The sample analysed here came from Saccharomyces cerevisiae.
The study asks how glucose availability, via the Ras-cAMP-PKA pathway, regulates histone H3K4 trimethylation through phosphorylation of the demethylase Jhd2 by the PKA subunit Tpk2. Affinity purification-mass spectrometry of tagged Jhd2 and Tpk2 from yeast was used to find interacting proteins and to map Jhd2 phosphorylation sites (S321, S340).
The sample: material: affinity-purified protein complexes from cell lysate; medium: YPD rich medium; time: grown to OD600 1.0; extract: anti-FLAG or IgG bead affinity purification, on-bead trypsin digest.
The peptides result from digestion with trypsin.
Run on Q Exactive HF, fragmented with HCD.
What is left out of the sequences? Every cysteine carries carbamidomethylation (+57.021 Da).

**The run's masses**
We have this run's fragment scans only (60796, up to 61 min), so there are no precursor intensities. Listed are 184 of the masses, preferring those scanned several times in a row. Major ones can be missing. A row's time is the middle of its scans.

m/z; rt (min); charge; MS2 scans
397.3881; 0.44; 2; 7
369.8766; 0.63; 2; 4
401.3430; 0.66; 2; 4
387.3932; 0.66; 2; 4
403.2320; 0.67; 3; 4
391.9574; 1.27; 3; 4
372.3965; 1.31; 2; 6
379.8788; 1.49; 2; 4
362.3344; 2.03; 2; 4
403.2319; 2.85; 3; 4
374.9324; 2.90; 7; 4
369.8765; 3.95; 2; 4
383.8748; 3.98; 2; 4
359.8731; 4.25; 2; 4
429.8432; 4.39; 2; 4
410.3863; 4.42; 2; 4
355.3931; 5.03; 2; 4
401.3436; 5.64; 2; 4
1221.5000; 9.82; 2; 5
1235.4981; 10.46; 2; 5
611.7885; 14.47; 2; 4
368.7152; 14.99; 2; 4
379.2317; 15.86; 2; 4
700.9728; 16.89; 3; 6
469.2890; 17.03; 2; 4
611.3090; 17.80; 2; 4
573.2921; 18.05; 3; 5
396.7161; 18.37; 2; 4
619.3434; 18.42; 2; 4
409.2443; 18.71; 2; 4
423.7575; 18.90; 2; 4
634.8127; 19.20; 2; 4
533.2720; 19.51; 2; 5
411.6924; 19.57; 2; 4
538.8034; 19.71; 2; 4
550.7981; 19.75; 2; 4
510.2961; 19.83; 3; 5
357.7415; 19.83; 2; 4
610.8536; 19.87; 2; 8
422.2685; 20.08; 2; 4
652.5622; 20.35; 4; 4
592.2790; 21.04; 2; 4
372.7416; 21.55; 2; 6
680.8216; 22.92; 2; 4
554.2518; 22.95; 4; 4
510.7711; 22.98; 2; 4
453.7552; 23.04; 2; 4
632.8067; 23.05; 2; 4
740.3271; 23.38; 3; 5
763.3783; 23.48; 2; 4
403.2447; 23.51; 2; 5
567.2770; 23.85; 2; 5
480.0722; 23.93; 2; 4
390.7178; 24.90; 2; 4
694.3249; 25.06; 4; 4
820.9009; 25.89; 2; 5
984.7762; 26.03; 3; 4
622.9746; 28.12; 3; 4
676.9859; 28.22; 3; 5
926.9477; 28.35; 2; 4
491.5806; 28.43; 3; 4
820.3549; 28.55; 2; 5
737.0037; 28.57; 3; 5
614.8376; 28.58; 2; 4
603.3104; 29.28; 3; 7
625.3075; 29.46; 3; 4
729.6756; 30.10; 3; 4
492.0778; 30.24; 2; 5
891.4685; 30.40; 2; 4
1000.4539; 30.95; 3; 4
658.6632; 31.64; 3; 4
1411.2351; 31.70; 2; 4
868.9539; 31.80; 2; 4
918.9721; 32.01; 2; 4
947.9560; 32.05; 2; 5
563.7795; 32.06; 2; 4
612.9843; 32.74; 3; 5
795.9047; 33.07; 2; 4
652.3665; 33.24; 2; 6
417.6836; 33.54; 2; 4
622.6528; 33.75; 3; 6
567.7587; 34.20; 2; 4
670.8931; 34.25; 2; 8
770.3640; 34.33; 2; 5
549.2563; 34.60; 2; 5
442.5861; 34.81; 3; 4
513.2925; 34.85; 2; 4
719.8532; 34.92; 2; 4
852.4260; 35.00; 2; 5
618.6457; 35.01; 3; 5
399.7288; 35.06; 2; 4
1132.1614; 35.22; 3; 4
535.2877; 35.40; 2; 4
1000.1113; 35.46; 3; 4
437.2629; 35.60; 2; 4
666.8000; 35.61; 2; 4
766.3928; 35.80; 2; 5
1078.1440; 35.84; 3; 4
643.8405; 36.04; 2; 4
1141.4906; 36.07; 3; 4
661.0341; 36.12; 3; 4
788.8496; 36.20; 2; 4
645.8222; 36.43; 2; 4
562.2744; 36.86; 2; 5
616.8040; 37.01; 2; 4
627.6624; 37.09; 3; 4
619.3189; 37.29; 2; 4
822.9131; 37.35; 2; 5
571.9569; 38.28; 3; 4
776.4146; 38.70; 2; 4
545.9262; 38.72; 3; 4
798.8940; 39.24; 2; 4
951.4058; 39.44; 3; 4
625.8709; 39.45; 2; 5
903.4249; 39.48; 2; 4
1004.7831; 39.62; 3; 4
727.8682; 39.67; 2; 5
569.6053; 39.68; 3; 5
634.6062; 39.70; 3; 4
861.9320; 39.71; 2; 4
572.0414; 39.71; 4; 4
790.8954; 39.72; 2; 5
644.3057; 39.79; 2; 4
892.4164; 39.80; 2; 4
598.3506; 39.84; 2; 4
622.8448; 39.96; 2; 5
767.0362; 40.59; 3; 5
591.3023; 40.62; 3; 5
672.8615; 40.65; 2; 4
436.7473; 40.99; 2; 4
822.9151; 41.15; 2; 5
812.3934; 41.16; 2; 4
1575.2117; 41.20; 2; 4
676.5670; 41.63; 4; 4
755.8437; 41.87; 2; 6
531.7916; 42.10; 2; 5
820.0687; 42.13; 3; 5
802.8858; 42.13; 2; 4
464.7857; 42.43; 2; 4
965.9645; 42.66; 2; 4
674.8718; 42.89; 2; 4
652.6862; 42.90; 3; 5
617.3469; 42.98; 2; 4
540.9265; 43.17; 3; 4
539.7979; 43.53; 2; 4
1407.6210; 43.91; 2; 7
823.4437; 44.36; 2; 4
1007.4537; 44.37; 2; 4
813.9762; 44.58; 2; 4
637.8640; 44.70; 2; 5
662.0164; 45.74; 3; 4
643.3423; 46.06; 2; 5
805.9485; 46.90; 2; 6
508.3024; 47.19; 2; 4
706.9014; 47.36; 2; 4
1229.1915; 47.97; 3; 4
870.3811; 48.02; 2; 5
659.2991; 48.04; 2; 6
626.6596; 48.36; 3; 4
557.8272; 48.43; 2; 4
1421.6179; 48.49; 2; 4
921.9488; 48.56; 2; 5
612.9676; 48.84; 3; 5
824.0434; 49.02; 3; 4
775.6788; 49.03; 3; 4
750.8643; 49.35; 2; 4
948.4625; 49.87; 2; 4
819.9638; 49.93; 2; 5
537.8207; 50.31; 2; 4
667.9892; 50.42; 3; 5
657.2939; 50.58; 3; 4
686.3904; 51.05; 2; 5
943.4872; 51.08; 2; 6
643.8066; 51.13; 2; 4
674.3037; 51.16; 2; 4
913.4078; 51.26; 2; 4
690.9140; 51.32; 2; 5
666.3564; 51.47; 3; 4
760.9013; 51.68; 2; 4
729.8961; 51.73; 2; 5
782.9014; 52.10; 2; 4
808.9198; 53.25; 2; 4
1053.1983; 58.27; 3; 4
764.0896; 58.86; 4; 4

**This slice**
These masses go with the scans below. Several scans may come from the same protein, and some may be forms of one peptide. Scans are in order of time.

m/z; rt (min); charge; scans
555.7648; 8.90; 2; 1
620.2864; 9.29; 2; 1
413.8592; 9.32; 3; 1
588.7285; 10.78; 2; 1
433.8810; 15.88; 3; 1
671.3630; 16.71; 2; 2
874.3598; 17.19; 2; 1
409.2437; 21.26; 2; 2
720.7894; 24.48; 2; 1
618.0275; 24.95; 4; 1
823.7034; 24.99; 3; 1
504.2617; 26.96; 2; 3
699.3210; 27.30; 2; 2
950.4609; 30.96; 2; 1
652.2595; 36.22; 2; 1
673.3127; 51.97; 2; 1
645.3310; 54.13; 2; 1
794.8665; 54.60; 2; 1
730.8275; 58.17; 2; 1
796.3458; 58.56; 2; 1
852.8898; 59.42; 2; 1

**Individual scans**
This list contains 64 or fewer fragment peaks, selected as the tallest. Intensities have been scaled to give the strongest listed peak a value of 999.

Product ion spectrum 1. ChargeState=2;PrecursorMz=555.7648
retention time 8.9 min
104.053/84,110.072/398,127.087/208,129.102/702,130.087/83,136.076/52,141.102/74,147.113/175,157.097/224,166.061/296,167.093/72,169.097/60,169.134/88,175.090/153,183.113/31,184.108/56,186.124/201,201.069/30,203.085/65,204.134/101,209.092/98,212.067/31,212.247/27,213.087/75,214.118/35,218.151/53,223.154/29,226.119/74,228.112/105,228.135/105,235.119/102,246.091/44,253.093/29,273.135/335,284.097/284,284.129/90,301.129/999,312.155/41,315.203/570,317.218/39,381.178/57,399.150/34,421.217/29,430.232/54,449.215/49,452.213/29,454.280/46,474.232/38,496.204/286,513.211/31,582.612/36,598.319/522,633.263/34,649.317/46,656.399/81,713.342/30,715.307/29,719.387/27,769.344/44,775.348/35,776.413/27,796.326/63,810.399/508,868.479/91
Peaks accounted for:
m/z 147.113: y1 +K
m/z 218.151: y2 +A
m/z 315.203: y3 +P
m/z 430.232: y4 +D
m/z 598.319: y6 +PA
m/z 713.342: y7 +D
m/z 810.399: y8 +P
m/z 474.232: y9++ +H
m/z 301.129: b2 +YH
m/z 513.211: b4 +PD
m/z 796.326: b7 +PAD
m/z 129.102: y1-H2O
m/z 130.087: y1-NH3
m/z 273.135: a2
m/z 141.102: int. PA-CO
m/z 169.097: int. PA
m/z 213.087: int. PD
m/z 235.119: int. HP
m/z 381.178: int. PDPA
m/z 399.150: int. DPAD
m/z 452.213: int. PADPA
m/z 496.204: int. PDPAD
m/z 110.072: imm H
m/z 136.076: imm Y
Shortlist:
1. YHPDPADPAK	confident

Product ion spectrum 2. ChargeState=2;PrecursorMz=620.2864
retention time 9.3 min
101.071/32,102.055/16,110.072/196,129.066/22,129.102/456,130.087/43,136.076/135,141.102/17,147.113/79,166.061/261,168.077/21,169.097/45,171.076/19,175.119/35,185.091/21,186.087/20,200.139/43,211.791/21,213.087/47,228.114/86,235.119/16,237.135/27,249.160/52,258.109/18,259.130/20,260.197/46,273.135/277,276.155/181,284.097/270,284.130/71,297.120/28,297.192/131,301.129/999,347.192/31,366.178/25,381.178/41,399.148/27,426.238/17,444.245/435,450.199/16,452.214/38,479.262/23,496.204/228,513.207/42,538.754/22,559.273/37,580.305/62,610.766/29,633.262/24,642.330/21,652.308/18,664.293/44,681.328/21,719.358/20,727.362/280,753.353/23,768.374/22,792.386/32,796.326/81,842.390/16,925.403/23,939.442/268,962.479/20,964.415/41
Compared with scan 1, the neutral mass is about 129.04 Da heavier. The peaks in common include that scan's b2, b4 and b7. Shifted by that mass: scan 1's y1 to 276.155 (y2 here), y2 to 347.192 (y3 here), y3 to 444.245 (y4 here), y4 to 559.273 (y5 here), y6 to 727.362 (y7 here).
Peaks accounted for:
m/z 276.155: y2 +KE
m/z 347.192: y3 +A
m/z 444.245: y4 +P
m/z 559.273: y5 +D
m/z 727.362: y7 +PA
m/z 842.390: y8 +D
m/z 939.442: y9 +P
m/z 538.754: y10++ +H
m/z 301.129: b2 +YH
m/z 513.207: b4 +PD
m/z 796.326: b7 +PAD
m/z 964.415: b9 +PA
m/z 259.130: y2-NH3
m/z 426.238: y4-H2O
m/z 273.135: a2
m/z 141.102: int. PA-CO
m/z 169.097: int. PA
m/z 185.091: int. PD-CO
m/z 200.139: int. AK
m/z 213.087: int. PD
m/z 235.119: int. HP
m/z 297.192: int. PAK
m/z 381.178: int. PDPA
m/z 399.148: int. DPAD
m/z 452.214: int. PADPA
m/z 496.204: int. PDPAD
m/z 580.305: int. PADPAK
m/z 102.055: imm E
m/z 110.072: imm H
m/z 136.076: imm Y
Shortlist:
1. YHPDPADPAKE	confident

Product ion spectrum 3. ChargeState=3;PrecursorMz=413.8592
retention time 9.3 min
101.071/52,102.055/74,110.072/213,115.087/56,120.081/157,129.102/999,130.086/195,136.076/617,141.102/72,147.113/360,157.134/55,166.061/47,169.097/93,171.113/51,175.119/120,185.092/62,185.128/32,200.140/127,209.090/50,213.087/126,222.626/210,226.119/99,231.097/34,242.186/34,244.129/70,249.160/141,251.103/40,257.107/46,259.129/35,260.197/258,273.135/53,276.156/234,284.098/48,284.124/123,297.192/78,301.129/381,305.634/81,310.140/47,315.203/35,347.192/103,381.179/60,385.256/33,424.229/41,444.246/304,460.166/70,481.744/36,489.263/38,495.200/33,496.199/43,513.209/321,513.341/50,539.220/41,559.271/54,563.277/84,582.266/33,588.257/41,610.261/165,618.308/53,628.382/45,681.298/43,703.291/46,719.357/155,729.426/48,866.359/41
The same neutral mass as scan 2, at another charge and at about the same time. Recurring here: that scan's b2, b4, y2, y3, y4 and y5.
Peaks accounted for:
m/z 276.156: y2 +KE
m/z 347.192: y3 +A
m/z 444.246: y4 +P
m/z 222.626: y4++
m/z 559.271: y5 +D
m/z 301.129: b2 +YH
m/z 513.209: b4 +PD
m/z 257.107: b4++
m/z 610.261: b5 +P
m/z 305.634: b5++
m/z 681.298: b6 +A
m/z 259.129: y2-NH3
m/z 495.200: b4-H2O
m/z 273.135: a2
m/z 582.266: a5
m/z 284.124: int. DPA
m/z 297.192: int. PAK
m/z 310.140: int. PDP
m/z 381.179: int. PDPA
m/z 102.055: imm E
m/z 110.072: imm H
m/z 136.076: imm Y
Shortlist:
1. YHPDPADPAKE	confident

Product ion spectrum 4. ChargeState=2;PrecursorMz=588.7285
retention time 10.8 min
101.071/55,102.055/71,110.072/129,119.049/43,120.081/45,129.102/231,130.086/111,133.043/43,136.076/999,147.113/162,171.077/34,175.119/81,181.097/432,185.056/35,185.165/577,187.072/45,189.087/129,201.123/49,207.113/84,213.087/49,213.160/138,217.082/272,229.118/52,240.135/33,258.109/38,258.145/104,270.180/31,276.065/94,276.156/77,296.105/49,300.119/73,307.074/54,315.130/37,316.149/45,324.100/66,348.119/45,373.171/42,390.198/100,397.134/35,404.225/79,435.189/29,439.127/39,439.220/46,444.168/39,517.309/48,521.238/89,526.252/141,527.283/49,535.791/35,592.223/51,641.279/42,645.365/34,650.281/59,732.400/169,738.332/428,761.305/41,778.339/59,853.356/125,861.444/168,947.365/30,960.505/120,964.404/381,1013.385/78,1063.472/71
Peaks accounted for:
m/z 147.113: y1 +K
m/z 276.156: y2 +E
m/z 439.220: y3 +Y
m/z 526.252: y4 +S
m/z 641.279: y5 +D
m/z 738.332: y6 +P
m/z 853.356: y7 +D
m/z 1013.385: y8 +C
m/z 324.100: b2 +YC
m/z 439.127: b3 +D
m/z 129.102: y1-H2O
m/z 130.086: y1-NH3
m/z 258.145: y2-H2O
m/z 296.105: a2
m/z 300.119: int. PDS
m/z 592.223: int. PDSYE
m/z 102.055: imm E
m/z 133.043: imm C(cam)
m/z 136.076: imm Y
Shortlist:
1. YCDPDSYEK	confident

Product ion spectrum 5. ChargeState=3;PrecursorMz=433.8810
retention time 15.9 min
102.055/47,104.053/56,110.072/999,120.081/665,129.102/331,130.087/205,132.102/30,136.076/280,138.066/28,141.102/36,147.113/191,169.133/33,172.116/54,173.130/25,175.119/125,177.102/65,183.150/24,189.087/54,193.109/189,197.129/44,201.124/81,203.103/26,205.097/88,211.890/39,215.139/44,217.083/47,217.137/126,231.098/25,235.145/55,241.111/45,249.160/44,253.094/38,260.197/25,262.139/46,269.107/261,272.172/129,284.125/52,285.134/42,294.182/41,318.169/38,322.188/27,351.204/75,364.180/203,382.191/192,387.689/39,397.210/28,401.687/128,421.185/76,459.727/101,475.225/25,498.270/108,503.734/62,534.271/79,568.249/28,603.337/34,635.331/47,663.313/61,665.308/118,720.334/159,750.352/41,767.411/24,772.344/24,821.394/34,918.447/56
Peaks accounted for:
m/z 147.113: y1 +K
m/z 294.182: y2 +F
m/z 351.204: y3 +G
m/z 498.270: y4 +F
m/z 635.331: y5 +H
m/z 318.169: y5++
m/z 750.352: y6 +D
m/z 821.394: y7 +A
m/z 918.447: y8 +P
m/z 459.727: y8++
m/z 269.107: b2 +HM
m/z 382.191: b3 +L
m/z 665.308: b6 +PAD
m/z 401.687: b7++ +H
m/z 475.225: b8++ +F
m/z 503.734: b9++ +G
m/z 129.102: y1-H2O
m/z 130.087: y1-NH3
m/z 364.180: b3-H2O
m/z 241.111: a2
m/z 177.102: int. FG-CO
m/z 205.097: int. FG
m/z 253.094: int. DH
m/z 284.125: int. PAD
m/z 285.134: int. HF
m/z 397.210: int. LPAD
m/z 421.185: int. PADH
m/z 568.249: int. PADHF
m/z 104.053: imm M
m/z 110.072: imm H
m/z 120.081: imm F
Shortlist:
1. HMLPADHFGFK	confident

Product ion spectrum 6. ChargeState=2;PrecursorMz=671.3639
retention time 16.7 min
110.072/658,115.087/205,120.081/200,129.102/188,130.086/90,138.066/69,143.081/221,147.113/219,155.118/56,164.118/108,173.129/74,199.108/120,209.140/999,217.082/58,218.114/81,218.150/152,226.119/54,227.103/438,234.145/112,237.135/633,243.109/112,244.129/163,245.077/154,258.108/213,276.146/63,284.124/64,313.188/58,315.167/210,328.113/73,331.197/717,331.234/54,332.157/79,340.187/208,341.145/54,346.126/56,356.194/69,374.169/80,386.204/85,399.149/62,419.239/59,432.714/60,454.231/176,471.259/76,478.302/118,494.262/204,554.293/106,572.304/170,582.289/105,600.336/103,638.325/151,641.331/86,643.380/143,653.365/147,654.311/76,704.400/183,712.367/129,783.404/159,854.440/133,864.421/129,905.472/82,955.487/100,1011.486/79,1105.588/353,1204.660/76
Peaks accounted for:
m/z 147.113: y1 +K
m/z 218.150: y2 +A
m/z 331.234: y3 +L
m/z 478.302: y4 +F
m/z 704.400: y6 +PE
m/z 905.472: y8 +SN
m/z 1105.588: y10 +SI
m/z 1204.660: y11 +V
m/z 237.135: b2 +HV
m/z 638.325: b6
m/z 864.421: b8 +PE
m/z 432.714: b8++
m/z 1011.486: b9 +F
m/z 129.102: y1-H2O
m/z 130.086: y1-NH3
m/z 419.239: b4-H2O
m/z 209.140: a2
m/z 199.108: int. PE-CO
m/z 227.103: int. PE
m/z 315.167: int. ISN
m/z 341.145: int. NPE
m/z 374.169: int. PEF
m/z 110.072: imm H
m/z 120.081: imm F
Shortlist:
1. HVSISNPEFLAK	confident

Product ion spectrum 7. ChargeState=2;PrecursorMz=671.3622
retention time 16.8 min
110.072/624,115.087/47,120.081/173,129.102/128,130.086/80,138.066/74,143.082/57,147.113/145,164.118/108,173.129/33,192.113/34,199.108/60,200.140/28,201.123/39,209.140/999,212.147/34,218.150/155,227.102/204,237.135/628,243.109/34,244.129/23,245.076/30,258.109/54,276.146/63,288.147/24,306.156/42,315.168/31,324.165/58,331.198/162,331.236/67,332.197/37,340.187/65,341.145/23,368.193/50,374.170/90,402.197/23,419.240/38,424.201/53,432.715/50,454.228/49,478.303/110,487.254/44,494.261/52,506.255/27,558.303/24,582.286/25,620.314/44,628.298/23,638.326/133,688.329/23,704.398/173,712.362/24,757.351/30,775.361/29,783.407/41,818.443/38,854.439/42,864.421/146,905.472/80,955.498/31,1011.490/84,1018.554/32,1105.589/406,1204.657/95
The same precursor as scan 6 and at about the same time. Recurring here: scan 6's y1, y2, y3, y4, y6, y8, y10 and y11.
Peaks accounted for:
m/z 147.113: y1 +K
m/z 218.150: y2 +A
m/z 331.236: y3 +L
m/z 478.303: y4 +F
m/z 704.398: y6 +PE
m/z 818.443: y7 +N
m/z 905.472: y8 +S
m/z 1018.554: y9 +I
m/z 1105.589: y10 +S
m/z 1204.657: y11 +V
m/z 237.135: b2 +HV
m/z 324.165: b3 +S
m/z 638.326: b6 +ISN
m/z 368.193: b7++ +P
m/z 864.421: b8 +E
m/z 432.715: b8++
m/z 1011.490: b9 +F
m/z 129.102: y1-H2O
m/z 130.086: y1-NH3
m/z 200.140: y2-H2O
m/z 201.123: y2-NH3
m/z 306.156: b3-H2O
m/z 419.240: b4-H2O
m/z 620.314: b6-H2O
m/z 424.201: b8-NH3++
m/z 209.140: a2
m/z 199.108: int. PE-CO
m/z 227.102: int. PE
m/z 315.168: int. ISN
m/z 332.197: int. FLA
m/z 341.145: int. NPE
m/z 374.170: int. PEF
m/z 402.197: int. SISN
m/z 487.254: int. PEFL
m/z 110.072: imm H
m/z 120.081: imm F
Shortlist:
1. HVSISNPEFLAK	confident

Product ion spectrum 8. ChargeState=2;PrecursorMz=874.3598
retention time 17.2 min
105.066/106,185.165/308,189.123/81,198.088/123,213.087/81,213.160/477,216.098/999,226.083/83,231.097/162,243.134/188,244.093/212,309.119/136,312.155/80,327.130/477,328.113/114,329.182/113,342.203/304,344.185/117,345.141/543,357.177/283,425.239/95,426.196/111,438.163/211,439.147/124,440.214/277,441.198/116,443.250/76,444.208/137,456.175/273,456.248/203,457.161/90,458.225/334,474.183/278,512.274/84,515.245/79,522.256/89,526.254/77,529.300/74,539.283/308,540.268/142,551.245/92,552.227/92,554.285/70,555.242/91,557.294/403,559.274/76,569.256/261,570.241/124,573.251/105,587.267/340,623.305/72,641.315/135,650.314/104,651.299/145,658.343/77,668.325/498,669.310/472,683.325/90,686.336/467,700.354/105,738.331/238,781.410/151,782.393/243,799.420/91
Peaks accounted for:
m/z 526.254: y4
m/z 738.331: y6 +PD
m/z 216.098: b2 +SQ
m/z 329.182: b3 +L
m/z 198.088: b2-H2O
m/z 312.155: b3-NH3
m/z 440.214: b4-NH3
m/z 555.242: b5-NH3
Shortlist:
1. SQLQDYCDPDSYEK	tentative

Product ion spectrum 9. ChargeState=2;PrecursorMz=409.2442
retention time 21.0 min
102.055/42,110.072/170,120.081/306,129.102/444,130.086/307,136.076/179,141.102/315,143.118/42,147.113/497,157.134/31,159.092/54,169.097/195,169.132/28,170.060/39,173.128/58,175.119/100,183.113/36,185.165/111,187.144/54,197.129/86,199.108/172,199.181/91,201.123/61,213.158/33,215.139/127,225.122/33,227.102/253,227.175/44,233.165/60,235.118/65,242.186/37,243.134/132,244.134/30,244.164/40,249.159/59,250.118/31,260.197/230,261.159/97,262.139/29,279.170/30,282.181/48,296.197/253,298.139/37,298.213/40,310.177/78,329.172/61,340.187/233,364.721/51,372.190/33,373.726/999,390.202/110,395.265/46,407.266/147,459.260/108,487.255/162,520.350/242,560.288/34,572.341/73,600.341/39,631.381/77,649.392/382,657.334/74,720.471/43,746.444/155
Peaks accounted for:
m/z 147.113: y1 +K
m/z 260.197: y2 +L
m/z 407.266: y3 +F
m/z 520.350: y4 +L
m/z 649.392: y5 +E
m/z 746.444: y6 +P
m/z 373.726: y6++
m/z 169.097: b2 +AP
m/z 298.139: b3 +E
m/z 129.102: y1-H2O
m/z 130.086: y1-NH3
m/z 242.186: y2-H2O
m/z 631.381: y5-H2O
m/z 364.721: y6-H2O++
m/z 141.102: a2
m/z 199.108: int. PE-CO
m/z 215.139: int. EL-CO
m/z 225.122: int. EL-H2O
m/z 227.102: int. PE
m/z 233.165: int. LF-CO
m/z 243.134: int. EL
m/z 261.159: int. LF
m/z 340.187: int. PEL
m/z 372.190: int. ELF-H2O
m/z 390.202: int. ELF
m/z 487.255: int. PELF
m/z 600.341: int. PELFL
m/z 102.055: imm E
m/z 120.081: imm F
Shortlist:
1. APELFLK	confident

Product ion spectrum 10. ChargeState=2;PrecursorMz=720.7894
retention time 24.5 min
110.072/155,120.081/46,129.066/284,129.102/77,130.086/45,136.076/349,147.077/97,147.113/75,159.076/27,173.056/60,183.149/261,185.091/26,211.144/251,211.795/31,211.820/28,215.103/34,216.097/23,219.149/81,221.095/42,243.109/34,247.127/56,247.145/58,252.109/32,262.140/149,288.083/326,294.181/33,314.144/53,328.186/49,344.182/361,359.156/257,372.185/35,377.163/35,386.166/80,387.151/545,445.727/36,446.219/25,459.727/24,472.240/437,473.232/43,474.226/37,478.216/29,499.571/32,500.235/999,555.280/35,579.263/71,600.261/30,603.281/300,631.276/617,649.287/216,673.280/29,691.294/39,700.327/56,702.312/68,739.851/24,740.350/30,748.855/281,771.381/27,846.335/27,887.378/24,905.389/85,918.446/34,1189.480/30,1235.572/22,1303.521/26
Peaks accounted for: no ion series assigned
Shortlist: unknown

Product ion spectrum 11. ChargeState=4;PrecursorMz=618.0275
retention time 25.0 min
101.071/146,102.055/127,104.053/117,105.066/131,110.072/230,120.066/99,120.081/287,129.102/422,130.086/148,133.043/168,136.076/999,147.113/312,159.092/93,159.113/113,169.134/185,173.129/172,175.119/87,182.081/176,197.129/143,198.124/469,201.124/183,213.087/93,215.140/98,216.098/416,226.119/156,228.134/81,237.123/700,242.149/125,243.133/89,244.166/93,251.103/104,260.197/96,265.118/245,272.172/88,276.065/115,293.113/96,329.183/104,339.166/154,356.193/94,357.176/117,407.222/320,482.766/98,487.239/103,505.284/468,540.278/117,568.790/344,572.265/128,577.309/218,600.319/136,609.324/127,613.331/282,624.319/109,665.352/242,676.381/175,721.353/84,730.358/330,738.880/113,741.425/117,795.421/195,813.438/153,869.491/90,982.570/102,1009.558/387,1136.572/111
Peaks accounted for:
m/z 147.113: y1 +K
m/z 260.197: y2 +L
m/z 624.319: y10++
m/z 730.358: y12++ +PD
m/z 487.239: y12+++
m/z 216.098: b2 +SQ
m/z 329.183: b3 +L
m/z 572.265: b5 +QD
m/z 129.102: y1-H2O
m/z 130.086: y1-NH3
m/z 721.353: y12-H2O++
m/z 357.176: int. LQD
m/z 101.071: imm Q
m/z 102.055: imm E
m/z 110.072: imm H
m/z 133.043: imm C(cam)
m/z 136.076: imm Y
Shortlist:
1. SQLQDYCDPDSYEKDHDLLK	fairly confident

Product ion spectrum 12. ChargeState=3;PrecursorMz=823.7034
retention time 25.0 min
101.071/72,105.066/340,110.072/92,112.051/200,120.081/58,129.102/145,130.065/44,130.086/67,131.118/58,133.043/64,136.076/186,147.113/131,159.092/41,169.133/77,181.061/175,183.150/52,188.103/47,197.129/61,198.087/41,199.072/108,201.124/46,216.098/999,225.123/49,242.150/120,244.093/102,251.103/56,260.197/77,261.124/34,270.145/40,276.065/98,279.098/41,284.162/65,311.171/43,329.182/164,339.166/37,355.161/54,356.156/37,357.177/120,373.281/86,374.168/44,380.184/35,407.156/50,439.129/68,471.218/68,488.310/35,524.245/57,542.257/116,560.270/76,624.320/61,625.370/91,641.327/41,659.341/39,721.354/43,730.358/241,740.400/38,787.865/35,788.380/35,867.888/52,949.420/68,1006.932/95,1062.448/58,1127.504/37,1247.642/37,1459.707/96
The same neutral mass as scan 11, in a different charge state and at about the same time. The peaks in common include that scan's b2, b3, y1, y2, y10++ and y12++.
Peaks accounted for:
m/z 147.113: y1 +K
m/z 260.197: y2 +L
m/z 373.281: y3 +L
m/z 488.310: y4 +D
m/z 625.370: y5 +H
m/z 740.400: y6 +D
m/z 1247.642: y10
m/z 624.320: y10++
m/z 1459.707: y12 +PD
m/z 730.358: y12++
m/z 787.865: y13++ +D
m/z 867.888: y14++ +C
m/z 949.420: y15++ +Y
m/z 1006.932: y16++ +D
m/z 1127.504: y18++ +LQ
m/z 216.098: b2 +SQ
m/z 329.182: b3 +L
m/z 129.102: y1-H2O
m/z 130.086: y1-NH3
m/z 721.354: y12-H2O++
m/z 1062.448: y17-NH3++
m/z 198.087: b2-H2O
m/z 199.072: b2-NH3
m/z 311.171: b3-H2O
m/z 188.103: a2
m/z 242.150: int. QL
m/z 244.093: int. QD
m/z 251.103: int. SY
m/z 276.065: int. CD
m/z 279.098: int. DY
m/z 357.177: int. LQD
m/z 407.156: int. QDY
m/z 439.129: int. DYC
m/z 101.071: imm Q
m/z 110.072: imm H
m/z 133.043: imm C(cam)
m/z 136.076: imm Y
Shortlist:
1. SQLQDYCDPDSYEKDHDLLK	confident

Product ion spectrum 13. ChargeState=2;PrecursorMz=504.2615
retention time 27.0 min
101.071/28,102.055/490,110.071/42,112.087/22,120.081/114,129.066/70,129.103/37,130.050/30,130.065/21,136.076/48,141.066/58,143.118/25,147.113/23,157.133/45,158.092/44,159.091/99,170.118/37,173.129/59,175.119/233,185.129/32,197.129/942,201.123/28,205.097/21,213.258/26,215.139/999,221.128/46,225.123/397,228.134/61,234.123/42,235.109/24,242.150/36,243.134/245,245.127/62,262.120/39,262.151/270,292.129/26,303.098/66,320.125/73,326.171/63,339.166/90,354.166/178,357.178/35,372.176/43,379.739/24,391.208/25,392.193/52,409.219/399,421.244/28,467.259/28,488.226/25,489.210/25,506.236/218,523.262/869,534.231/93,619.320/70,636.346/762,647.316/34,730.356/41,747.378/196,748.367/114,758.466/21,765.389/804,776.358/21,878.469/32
Peaks accounted for:
m/z 175.119: y1 +R
m/z 262.151: y2 +S
m/z 409.219: y3 +F
m/z 523.262: y4 +N
m/z 636.346: y5 +L
m/z 765.389: y6 +E
m/z 878.469: y7 +L
m/z 243.134: b2 +EL
m/z 372.176: b3 +E
m/z 158.092: y1-NH3
m/z 245.127: y2-NH3
m/z 391.208: y3-H2O
m/z 392.193: y3-NH3
m/z 506.236: y4-NH3
m/z 619.320: y5-NH3
m/z 747.378: y6-H2O
m/z 748.367: y6-NH3
m/z 225.123: b2-H2O
m/z 354.166: b3-H2O
m/z 102.055: a1
m/z 215.139: a2
m/z 228.134: int. LN
m/z 234.123: int. NF-CO
m/z 235.109: int. FS
m/z 262.120: int. NF
m/z 339.166: int. ELN-H2O
m/z 357.178: int. ELN
m/z 112.087: imm R-NH3
m/z 120.081: imm F
Shortlist:
1. ELELNFSR	confident

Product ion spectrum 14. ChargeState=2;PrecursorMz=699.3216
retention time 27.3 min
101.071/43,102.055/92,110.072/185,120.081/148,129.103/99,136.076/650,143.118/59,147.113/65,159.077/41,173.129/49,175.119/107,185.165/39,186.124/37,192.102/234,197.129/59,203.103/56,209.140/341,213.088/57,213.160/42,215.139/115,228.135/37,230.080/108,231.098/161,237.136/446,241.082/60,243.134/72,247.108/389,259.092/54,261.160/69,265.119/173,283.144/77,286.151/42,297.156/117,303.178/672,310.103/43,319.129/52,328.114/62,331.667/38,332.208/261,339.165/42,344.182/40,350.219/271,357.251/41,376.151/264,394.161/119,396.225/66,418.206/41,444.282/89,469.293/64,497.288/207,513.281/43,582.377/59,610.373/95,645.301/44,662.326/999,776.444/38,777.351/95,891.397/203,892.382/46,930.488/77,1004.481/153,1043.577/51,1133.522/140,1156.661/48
Peaks accounted for:
m/z 175.119: y1 +R
m/z 303.178: y2 +Q
m/z 418.206: y3 +D
m/z 662.326: y5 +PF
m/z 331.667: y5++
m/z 777.351: y6 +D
m/z 891.397: y7 +N
m/z 1004.481: y8 +L
m/z 1133.522: y9 +E
m/z 265.119: b2 +YT
m/z 394.161: b3 +E
m/z 286.151: y2-NH3
m/z 645.301: y5-NH3
m/z 247.108: b2-H2O
m/z 376.151: b3-H2O
m/z 203.103: int. TE-CO
m/z 213.088: int. DP
m/z 215.139: int. EL-CO
m/z 228.135: int. LN
m/z 230.080: int. ND
m/z 231.098: int. TE
m/z 243.134: int. EL
m/z 344.182: int. TEL
m/z 101.071: imm Q
m/z 102.055: imm E
m/z 120.081: imm F
m/z 136.076: imm Y
Shortlist:
1. YTELNDPFDQR	confident

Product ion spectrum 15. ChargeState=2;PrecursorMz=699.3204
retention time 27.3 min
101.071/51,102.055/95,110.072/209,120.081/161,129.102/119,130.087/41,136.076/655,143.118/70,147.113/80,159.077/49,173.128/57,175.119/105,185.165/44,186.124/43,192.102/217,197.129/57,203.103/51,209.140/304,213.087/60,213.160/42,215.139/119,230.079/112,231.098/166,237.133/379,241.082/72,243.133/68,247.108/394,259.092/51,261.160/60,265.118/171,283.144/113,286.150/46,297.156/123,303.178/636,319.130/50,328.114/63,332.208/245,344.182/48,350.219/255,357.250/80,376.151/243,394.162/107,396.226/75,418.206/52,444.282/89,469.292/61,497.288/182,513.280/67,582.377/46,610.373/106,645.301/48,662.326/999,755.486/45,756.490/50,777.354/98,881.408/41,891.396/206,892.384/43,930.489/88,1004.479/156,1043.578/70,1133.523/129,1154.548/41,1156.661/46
The same precursor as scan 14 and at about the same time. Recurring here: scan 14's y1, y2, y3, y5, y6, y7, y8 and y9.
Peaks accounted for:
m/z 175.119: y1 +R
m/z 303.178: y2 +Q
m/z 418.206: y3 +D
m/z 662.326: y5 +PF
m/z 777.354: y6 +D
m/z 891.396: y7 +N
m/z 1004.479: y8 +L
m/z 1133.523: y9 +E
m/z 265.118: b2 +YT
m/z 394.162: b3 +E
m/z 286.150: y2-NH3
m/z 645.301: y5-NH3
m/z 247.108: b2-H2O
m/z 376.151: b3-H2O
m/z 203.103: int. TE-CO
m/z 213.087: int. DP
m/z 215.139: int. EL-CO
m/z 230.079: int. ND
m/z 231.098: int. TE
m/z 243.133: int. EL
m/z 344.182: int. TEL
m/z 101.071: imm Q
m/z 102.055: imm E
m/z 120.081: imm F
m/z 136.076: imm Y
Shortlist:
1. YTELNDPFDQR	confident

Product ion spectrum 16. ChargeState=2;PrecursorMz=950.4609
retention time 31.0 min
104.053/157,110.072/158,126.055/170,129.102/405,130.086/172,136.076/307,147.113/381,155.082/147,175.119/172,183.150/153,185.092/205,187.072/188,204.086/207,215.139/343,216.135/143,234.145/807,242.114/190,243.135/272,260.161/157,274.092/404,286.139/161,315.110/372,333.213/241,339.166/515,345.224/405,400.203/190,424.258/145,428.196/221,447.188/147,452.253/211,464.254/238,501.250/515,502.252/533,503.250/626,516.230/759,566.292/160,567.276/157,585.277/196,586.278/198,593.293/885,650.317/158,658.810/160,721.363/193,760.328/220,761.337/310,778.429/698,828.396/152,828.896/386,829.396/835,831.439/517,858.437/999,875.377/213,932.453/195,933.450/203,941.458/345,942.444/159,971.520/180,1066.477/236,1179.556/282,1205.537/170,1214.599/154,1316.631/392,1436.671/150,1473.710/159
Peaks accounted for:
m/z 147.113: y1 +K
m/z 234.145: y2 +S
m/z 333.213: y3 +V
m/z 464.254: y4 +M
m/z 593.293: y5 +E
m/z 650.317: y6 +G
m/z 1066.477: y10
m/z 1179.556: y11 +L
m/z 658.810: y12++ +H
m/z 187.072: b2 +EG
m/z 286.139: b3 +V
m/z 721.363: b7
m/z 1436.671: b14
m/z 129.102: y1-H2O
m/z 130.086: y1-NH3
m/z 216.135: y2-H2O
m/z 339.166: b4-H2O
m/z 566.292: b6-H2O
m/z 567.276: b6-NH3
m/z 932.453: b9-NH3
m/z 941.458: parent-H2O++
m/z 447.188: int. EMVS
m/z 104.053: imm M
m/z 110.072: imm H
m/z 933.450: b9-NH3 isotope
Shortlist:
1. EGVANLHLDEATGEMVSK	confident

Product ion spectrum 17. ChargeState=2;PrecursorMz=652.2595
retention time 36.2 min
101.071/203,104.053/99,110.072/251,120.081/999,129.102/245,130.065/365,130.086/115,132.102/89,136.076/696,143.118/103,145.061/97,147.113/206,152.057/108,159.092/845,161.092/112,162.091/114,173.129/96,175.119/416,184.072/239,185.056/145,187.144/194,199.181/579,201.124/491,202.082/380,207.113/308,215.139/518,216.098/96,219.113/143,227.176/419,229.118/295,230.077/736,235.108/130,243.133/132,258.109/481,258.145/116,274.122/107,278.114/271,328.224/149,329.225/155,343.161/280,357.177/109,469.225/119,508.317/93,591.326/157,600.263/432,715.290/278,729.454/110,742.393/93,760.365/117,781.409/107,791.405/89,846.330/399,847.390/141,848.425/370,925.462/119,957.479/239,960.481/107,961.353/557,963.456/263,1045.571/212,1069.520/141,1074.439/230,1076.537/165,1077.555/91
Peaks accounted for:
m/z 175.119: y1 +R
m/z 469.225: y3 +YM
m/z 600.263: y4 +M
m/z 715.290: y5 +D
m/z 846.330: y6 +M
m/z 961.353: y7 +D
m/z 1074.439: y8 +L
m/z 230.077: b2 +ND
m/z 343.161: b3 +L
m/z 202.082: a2
m/z 104.053: imm M
m/z 136.076: imm Y
Shortlist:
1. NDLDMDMYMR	confident

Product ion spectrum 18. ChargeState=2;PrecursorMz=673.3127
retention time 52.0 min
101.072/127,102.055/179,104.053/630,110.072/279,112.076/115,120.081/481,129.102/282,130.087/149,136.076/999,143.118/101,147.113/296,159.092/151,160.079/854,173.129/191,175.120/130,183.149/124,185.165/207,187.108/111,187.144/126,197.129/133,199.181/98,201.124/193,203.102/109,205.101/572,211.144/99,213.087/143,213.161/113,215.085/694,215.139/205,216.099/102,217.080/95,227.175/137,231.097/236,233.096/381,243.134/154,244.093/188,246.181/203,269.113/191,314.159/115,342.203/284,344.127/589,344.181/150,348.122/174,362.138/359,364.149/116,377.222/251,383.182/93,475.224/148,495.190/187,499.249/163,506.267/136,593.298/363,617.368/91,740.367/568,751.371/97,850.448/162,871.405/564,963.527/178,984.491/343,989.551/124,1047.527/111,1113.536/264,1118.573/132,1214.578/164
Peaks accounted for:
m/z 147.113: y1 +K
m/z 246.181: y2 +V
m/z 377.222: y3 +M
m/z 506.267: y4 +E
m/z 593.298: y5 +S
m/z 740.367: y6 +F
m/z 871.405: y7 +M
m/z 984.491: y8 +L
m/z 1113.536: y9 +E
m/z 1214.578: y10 +T
m/z 233.096: b2 +MT
m/z 362.138: b3 +E
m/z 475.224: b4 +L
m/z 129.102: y1-H2O
m/z 130.087: y1-NH3
m/z 215.085: b2-H2O
m/z 344.127: b3-H2O
m/z 205.101: a2
m/z 203.102: int. TE-CO
m/z 213.087: int. TE-H2O
m/z 215.139: int. EL-CO
m/z 231.097: int. TE
m/z 243.134: int. EL
m/z 344.181: int. TEL
m/z 348.122: int. SEM
m/z 364.149: int. FSE
m/z 495.190: int. MFSE
m/z 102.055: imm E
m/z 104.053: imm M
m/z 120.081: imm F
Shortlist:
1. MTELMFSEMVK	confident

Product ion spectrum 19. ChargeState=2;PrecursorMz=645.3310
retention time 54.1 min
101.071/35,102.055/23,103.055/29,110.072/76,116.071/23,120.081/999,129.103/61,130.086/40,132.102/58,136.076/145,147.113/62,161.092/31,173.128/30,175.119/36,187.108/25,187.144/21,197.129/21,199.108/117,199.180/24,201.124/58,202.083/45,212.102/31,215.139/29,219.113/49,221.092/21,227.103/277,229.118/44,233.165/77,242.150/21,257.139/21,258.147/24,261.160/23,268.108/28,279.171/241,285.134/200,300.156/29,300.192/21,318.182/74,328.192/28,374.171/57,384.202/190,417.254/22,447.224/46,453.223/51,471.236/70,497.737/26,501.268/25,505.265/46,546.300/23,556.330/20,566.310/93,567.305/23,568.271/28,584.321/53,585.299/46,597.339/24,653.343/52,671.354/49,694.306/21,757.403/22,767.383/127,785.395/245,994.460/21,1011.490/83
Peaks accounted for:
m/z 132.102: y1 +L
m/z 279.171: y2 +F
m/z 505.265: y4 +PE
m/z 285.134: b2 +FH
m/z 384.202: b3 +V
m/z 471.236: b4 +S
m/z 584.321: b5 +I
m/z 671.354: b6 +S
m/z 785.395: b7 +N
m/z 1011.490: b9 +PE
m/z 261.160: y2-H2O
m/z 453.223: b4-H2O
m/z 566.310: b5-H2O
m/z 653.343: b6-H2O
m/z 767.383: b7-H2O
m/z 994.460: b9-NH3
m/z 497.737: b9-NH3++
m/z 257.139: a2
m/z 757.403: a7
m/z 173.128: int. SI-CO
m/z 187.108: int. VS
m/z 199.108: int. PE-CO
m/z 201.124: int. SI
m/z 202.083: int. SN
m/z 212.102: int. NP
m/z 227.103: int. PE
m/z 300.192: int. VSI
m/z 374.171: int. PEF
m/z 102.055: imm E
m/z 110.072: imm H
m/z 120.081: imm F
Shortlist:
1. FHVSISNPEFL	confident

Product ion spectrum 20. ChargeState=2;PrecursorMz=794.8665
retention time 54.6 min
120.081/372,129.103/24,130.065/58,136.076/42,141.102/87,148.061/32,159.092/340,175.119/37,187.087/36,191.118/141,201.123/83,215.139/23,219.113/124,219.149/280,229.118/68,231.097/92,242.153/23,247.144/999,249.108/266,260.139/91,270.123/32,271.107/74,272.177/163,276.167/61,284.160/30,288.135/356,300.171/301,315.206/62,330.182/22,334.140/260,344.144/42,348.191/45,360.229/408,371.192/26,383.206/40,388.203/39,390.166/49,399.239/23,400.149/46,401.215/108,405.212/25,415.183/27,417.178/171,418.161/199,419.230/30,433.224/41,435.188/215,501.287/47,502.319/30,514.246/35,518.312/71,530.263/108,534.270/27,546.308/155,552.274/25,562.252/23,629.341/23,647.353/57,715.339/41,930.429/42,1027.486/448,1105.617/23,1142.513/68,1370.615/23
Peaks accounted for:
m/z 175.119: y1 +R
m/z 276.167: y2 +T
m/z 405.212: y3 +E
m/z 552.274: y4 +F
m/z 715.339: y5 +Y
m/z 930.429: y7 +SQ
m/z 1027.486: y8 +P
m/z 514.246: y8++
m/z 1142.513: y9 +D
m/z 1370.615: y11 +DL
m/z 219.113: b2 +FA
m/z 334.140: b3 +D
m/z 562.252: b5 +LD
m/z 534.270: y4-H2O
m/z 191.118: a2
m/z 344.144: int. DLD
m/z 415.183: int. ADLD
m/z 120.081: imm F
m/z 136.076: imm Y
Shortlist:
1. FADLDPSQYFETR	confident

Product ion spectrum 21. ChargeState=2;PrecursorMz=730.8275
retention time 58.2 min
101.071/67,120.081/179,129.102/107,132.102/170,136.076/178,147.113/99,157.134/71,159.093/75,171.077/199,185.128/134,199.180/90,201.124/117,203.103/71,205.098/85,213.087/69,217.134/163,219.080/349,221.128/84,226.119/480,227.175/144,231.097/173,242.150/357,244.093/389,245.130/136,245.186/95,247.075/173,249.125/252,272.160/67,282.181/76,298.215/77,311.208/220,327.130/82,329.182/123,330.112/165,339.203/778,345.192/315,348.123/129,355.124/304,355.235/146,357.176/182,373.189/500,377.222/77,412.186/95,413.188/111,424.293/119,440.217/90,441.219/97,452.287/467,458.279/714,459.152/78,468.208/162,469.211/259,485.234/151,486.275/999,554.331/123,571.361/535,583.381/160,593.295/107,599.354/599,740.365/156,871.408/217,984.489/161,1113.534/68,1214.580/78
Compared with scan 18, the neutral mass is about 115.03 Da heavier. Recurring here: that scan's y1, y3, y5, y6, y7, y8, y9 and y10. Shifted by that mass: scan 18's b2 to 348.123 (b3 here).
Peaks accounted for:
m/z 147.113: y1 +K
m/z 377.222: y3 +MV
m/z 593.295: y5 +SE
m/z 740.365: y6 +F
m/z 871.408: y7 +M
m/z 984.489: y8 +L
m/z 1113.534: y9 +E
m/z 1214.580: y10 +T
m/z 247.075: b2 +DM
m/z 348.123: b3 +T
m/z 129.102: y1-H2O
m/z 330.112: b3-H2O
m/z 459.152: b4-H2O
m/z 219.080: a2
m/z 120.081: imm F
Shortlist:
1. DMTELMFSEMVK	confident

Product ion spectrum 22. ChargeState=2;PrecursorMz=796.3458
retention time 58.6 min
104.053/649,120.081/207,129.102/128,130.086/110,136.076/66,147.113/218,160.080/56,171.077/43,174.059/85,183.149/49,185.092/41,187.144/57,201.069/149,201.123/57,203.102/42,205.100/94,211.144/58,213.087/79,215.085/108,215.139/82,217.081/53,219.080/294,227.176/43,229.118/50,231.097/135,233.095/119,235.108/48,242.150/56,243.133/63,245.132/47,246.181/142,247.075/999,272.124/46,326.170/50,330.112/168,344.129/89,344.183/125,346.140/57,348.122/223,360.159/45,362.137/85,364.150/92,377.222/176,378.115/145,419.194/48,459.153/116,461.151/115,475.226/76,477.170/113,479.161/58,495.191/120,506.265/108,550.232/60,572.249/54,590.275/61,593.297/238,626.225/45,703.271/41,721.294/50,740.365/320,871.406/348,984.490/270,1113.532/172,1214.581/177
Compared with scan 21, this peptide measures about 131.04 Da heavier. The peaks in common include that scan's y1, y3, y5, y6, y7, y8, y9 and y10. Shifted by that mass: that scan's b2 to 378.115 (b3 here), b3 to 479.161 (b4 here).
Peaks accounted for:
m/z 147.113: y1 +K
m/z 246.181: y2 +V
m/z 377.222: y3 +M
m/z 506.265: y4 +E
m/z 593.297: y5 +S
m/z 740.365: y6 +F
m/z 871.406: y7 +M
m/z 984.490: y8 +L
m/z 1113.532: y9 +E
m/z 1214.581: y10 +T
m/z 247.075: b2 +MD
m/z 378.115: b3 +M
m/z 479.161: b4 +T
m/z 721.294: b6 +EL
m/z 129.102: y1-H2O
m/z 130.086: y1-NH3
m/z 461.151: b4-H2O
m/z 219.080: a2
m/z 203.102: int. TE-CO
m/z 205.100: int. MT-CO
m/z 213.087: int. TE-H2O
m/z 215.085: int. MT-H2O
m/z 215.139: int. EL-CO
m/z 217.081: int. SE
m/z 231.097: int. TE
m/z 233.095: int. MT
m/z 235.108: int. FS
m/z 243.133: int. EL
m/z 245.132: int. LM
m/z 326.170: int. TEL-H2O
m/z 330.112: int. DMT-H2O
m/z 344.129: int. MTE-H2O
m/z 344.183: int. TEL
m/z 346.140: int. FSE-H2O
m/z 348.122: int. DMT
m/z 360.159: int. EMV
m/z 362.137: int. MTE
m/z 364.150: int. FSE
m/z 475.226: int. MTEL
m/z 495.191: int. MFSE
m/z 104.053: imm M
m/z 120.081: imm F
Shortlist:
1. MDMTELMFSEMVK	confident

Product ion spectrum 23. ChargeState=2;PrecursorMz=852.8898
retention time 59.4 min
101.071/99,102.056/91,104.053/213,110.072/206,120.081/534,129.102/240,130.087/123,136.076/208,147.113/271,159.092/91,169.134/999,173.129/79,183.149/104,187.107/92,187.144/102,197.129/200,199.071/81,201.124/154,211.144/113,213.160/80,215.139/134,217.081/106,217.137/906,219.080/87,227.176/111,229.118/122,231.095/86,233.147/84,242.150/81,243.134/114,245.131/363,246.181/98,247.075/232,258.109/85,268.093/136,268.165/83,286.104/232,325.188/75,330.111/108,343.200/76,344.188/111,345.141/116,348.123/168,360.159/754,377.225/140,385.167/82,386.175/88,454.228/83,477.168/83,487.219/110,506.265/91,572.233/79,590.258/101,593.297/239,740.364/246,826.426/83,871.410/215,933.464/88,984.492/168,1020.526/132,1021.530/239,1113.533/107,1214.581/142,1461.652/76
Against scan 22, the neutral mass is about 113.09 Da heavier. The peaks in common include scan 22's y3, y4, y5, y6, y7, y8, y9 and y10. Shifted by that mass: scan 22's b2 to 360.159 (b3 here).
Peaks accounted for:
m/z 147.113: y1 +K
m/z 246.181: y2 +V
m/z 377.225: y3 +M
m/z 506.265: y4 +E
m/z 593.297: y5 +S
m/z 740.364: y6 +F
m/z 871.410: y7 +M
m/z 984.492: y8 +L
m/z 1113.533: y9 +E
m/z 1214.581: y10 +T
m/z 245.131: b2 +LM
m/z 360.159: b3 +D
m/z 129.102: y1-H2O
m/z 130.087: y1-NH3
m/z 217.137: a2
m/z 199.071: int. SE-H2O
m/z 215.139: int. EL-CO
m/z 217.081: int. SE
m/z 219.080: int. MD-CO
m/z 243.134: int. EL
m/z 247.075: int. MD
m/z 330.111: int. DMT-H2O
m/z 348.123: int. DMT
m/z 477.168: int. DMTE
m/z 102.056: imm E
m/z 104.053: imm M
m/z 120.081: imm F
Shortlist:
1. LMDMTELMFSEMVK	confident

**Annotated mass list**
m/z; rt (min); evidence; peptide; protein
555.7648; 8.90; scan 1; YHPDPADPAK; KRS1
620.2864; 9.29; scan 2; YHPDPADPAKE; KRS1
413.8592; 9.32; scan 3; YHPDPADPAKE; KRS1
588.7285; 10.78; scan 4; YCDPDSYEK; KRS1
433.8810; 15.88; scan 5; HMLPADHFGFK; KRS1
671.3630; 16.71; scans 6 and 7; HVSISNPEFLAK; KRS1
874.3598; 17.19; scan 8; SQLQDYCDPDSYEK (only a guess); KRS1, if the peptide is right
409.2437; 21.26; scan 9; APELFLK; KRS1
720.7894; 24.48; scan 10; unknown; -
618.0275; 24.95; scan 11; SQLQDYCDPDSYEKDHDLLK; KRS1
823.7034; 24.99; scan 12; SQLQDYCDPDSYEKDHDLLK; KRS1
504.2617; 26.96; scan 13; ELELNFSR; KRS1
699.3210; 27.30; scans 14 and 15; YTELNDPFDQR; KRS1
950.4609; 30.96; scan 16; EGVANLHLDEATGEMVSK; KRS1
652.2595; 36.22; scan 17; NDLDMDMYMR; KRS1
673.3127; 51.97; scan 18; MTELMFSEMVK; KRS1
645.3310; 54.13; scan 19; FHVSISNPEFL; KRS1
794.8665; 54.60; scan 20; FADLDPSQYFETR; KRS1
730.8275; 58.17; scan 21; DMTELMFSEMVK; KRS1
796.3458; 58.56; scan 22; MDMTELMFSEMVK; KRS1
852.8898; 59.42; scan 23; LMDMTELMFSEMVK; KRS1

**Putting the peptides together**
- Scans 1, 2, 3, 4, 5, 6, 7, 9, 11, 12, 13, 14, 15, 16, 17, 18, 19, 20, 21, 22 and 23: 17 peptides of Lysine--tRNA ligase, cytoplasmic (KRS1, P15180). These scans cover residues 12-29, 65-77, 97-109, 156-175, 214-224, 291-300, 302-308, 353-366, 376-393 and 502-512 of its 591 residues. Scan 8 may belong here too.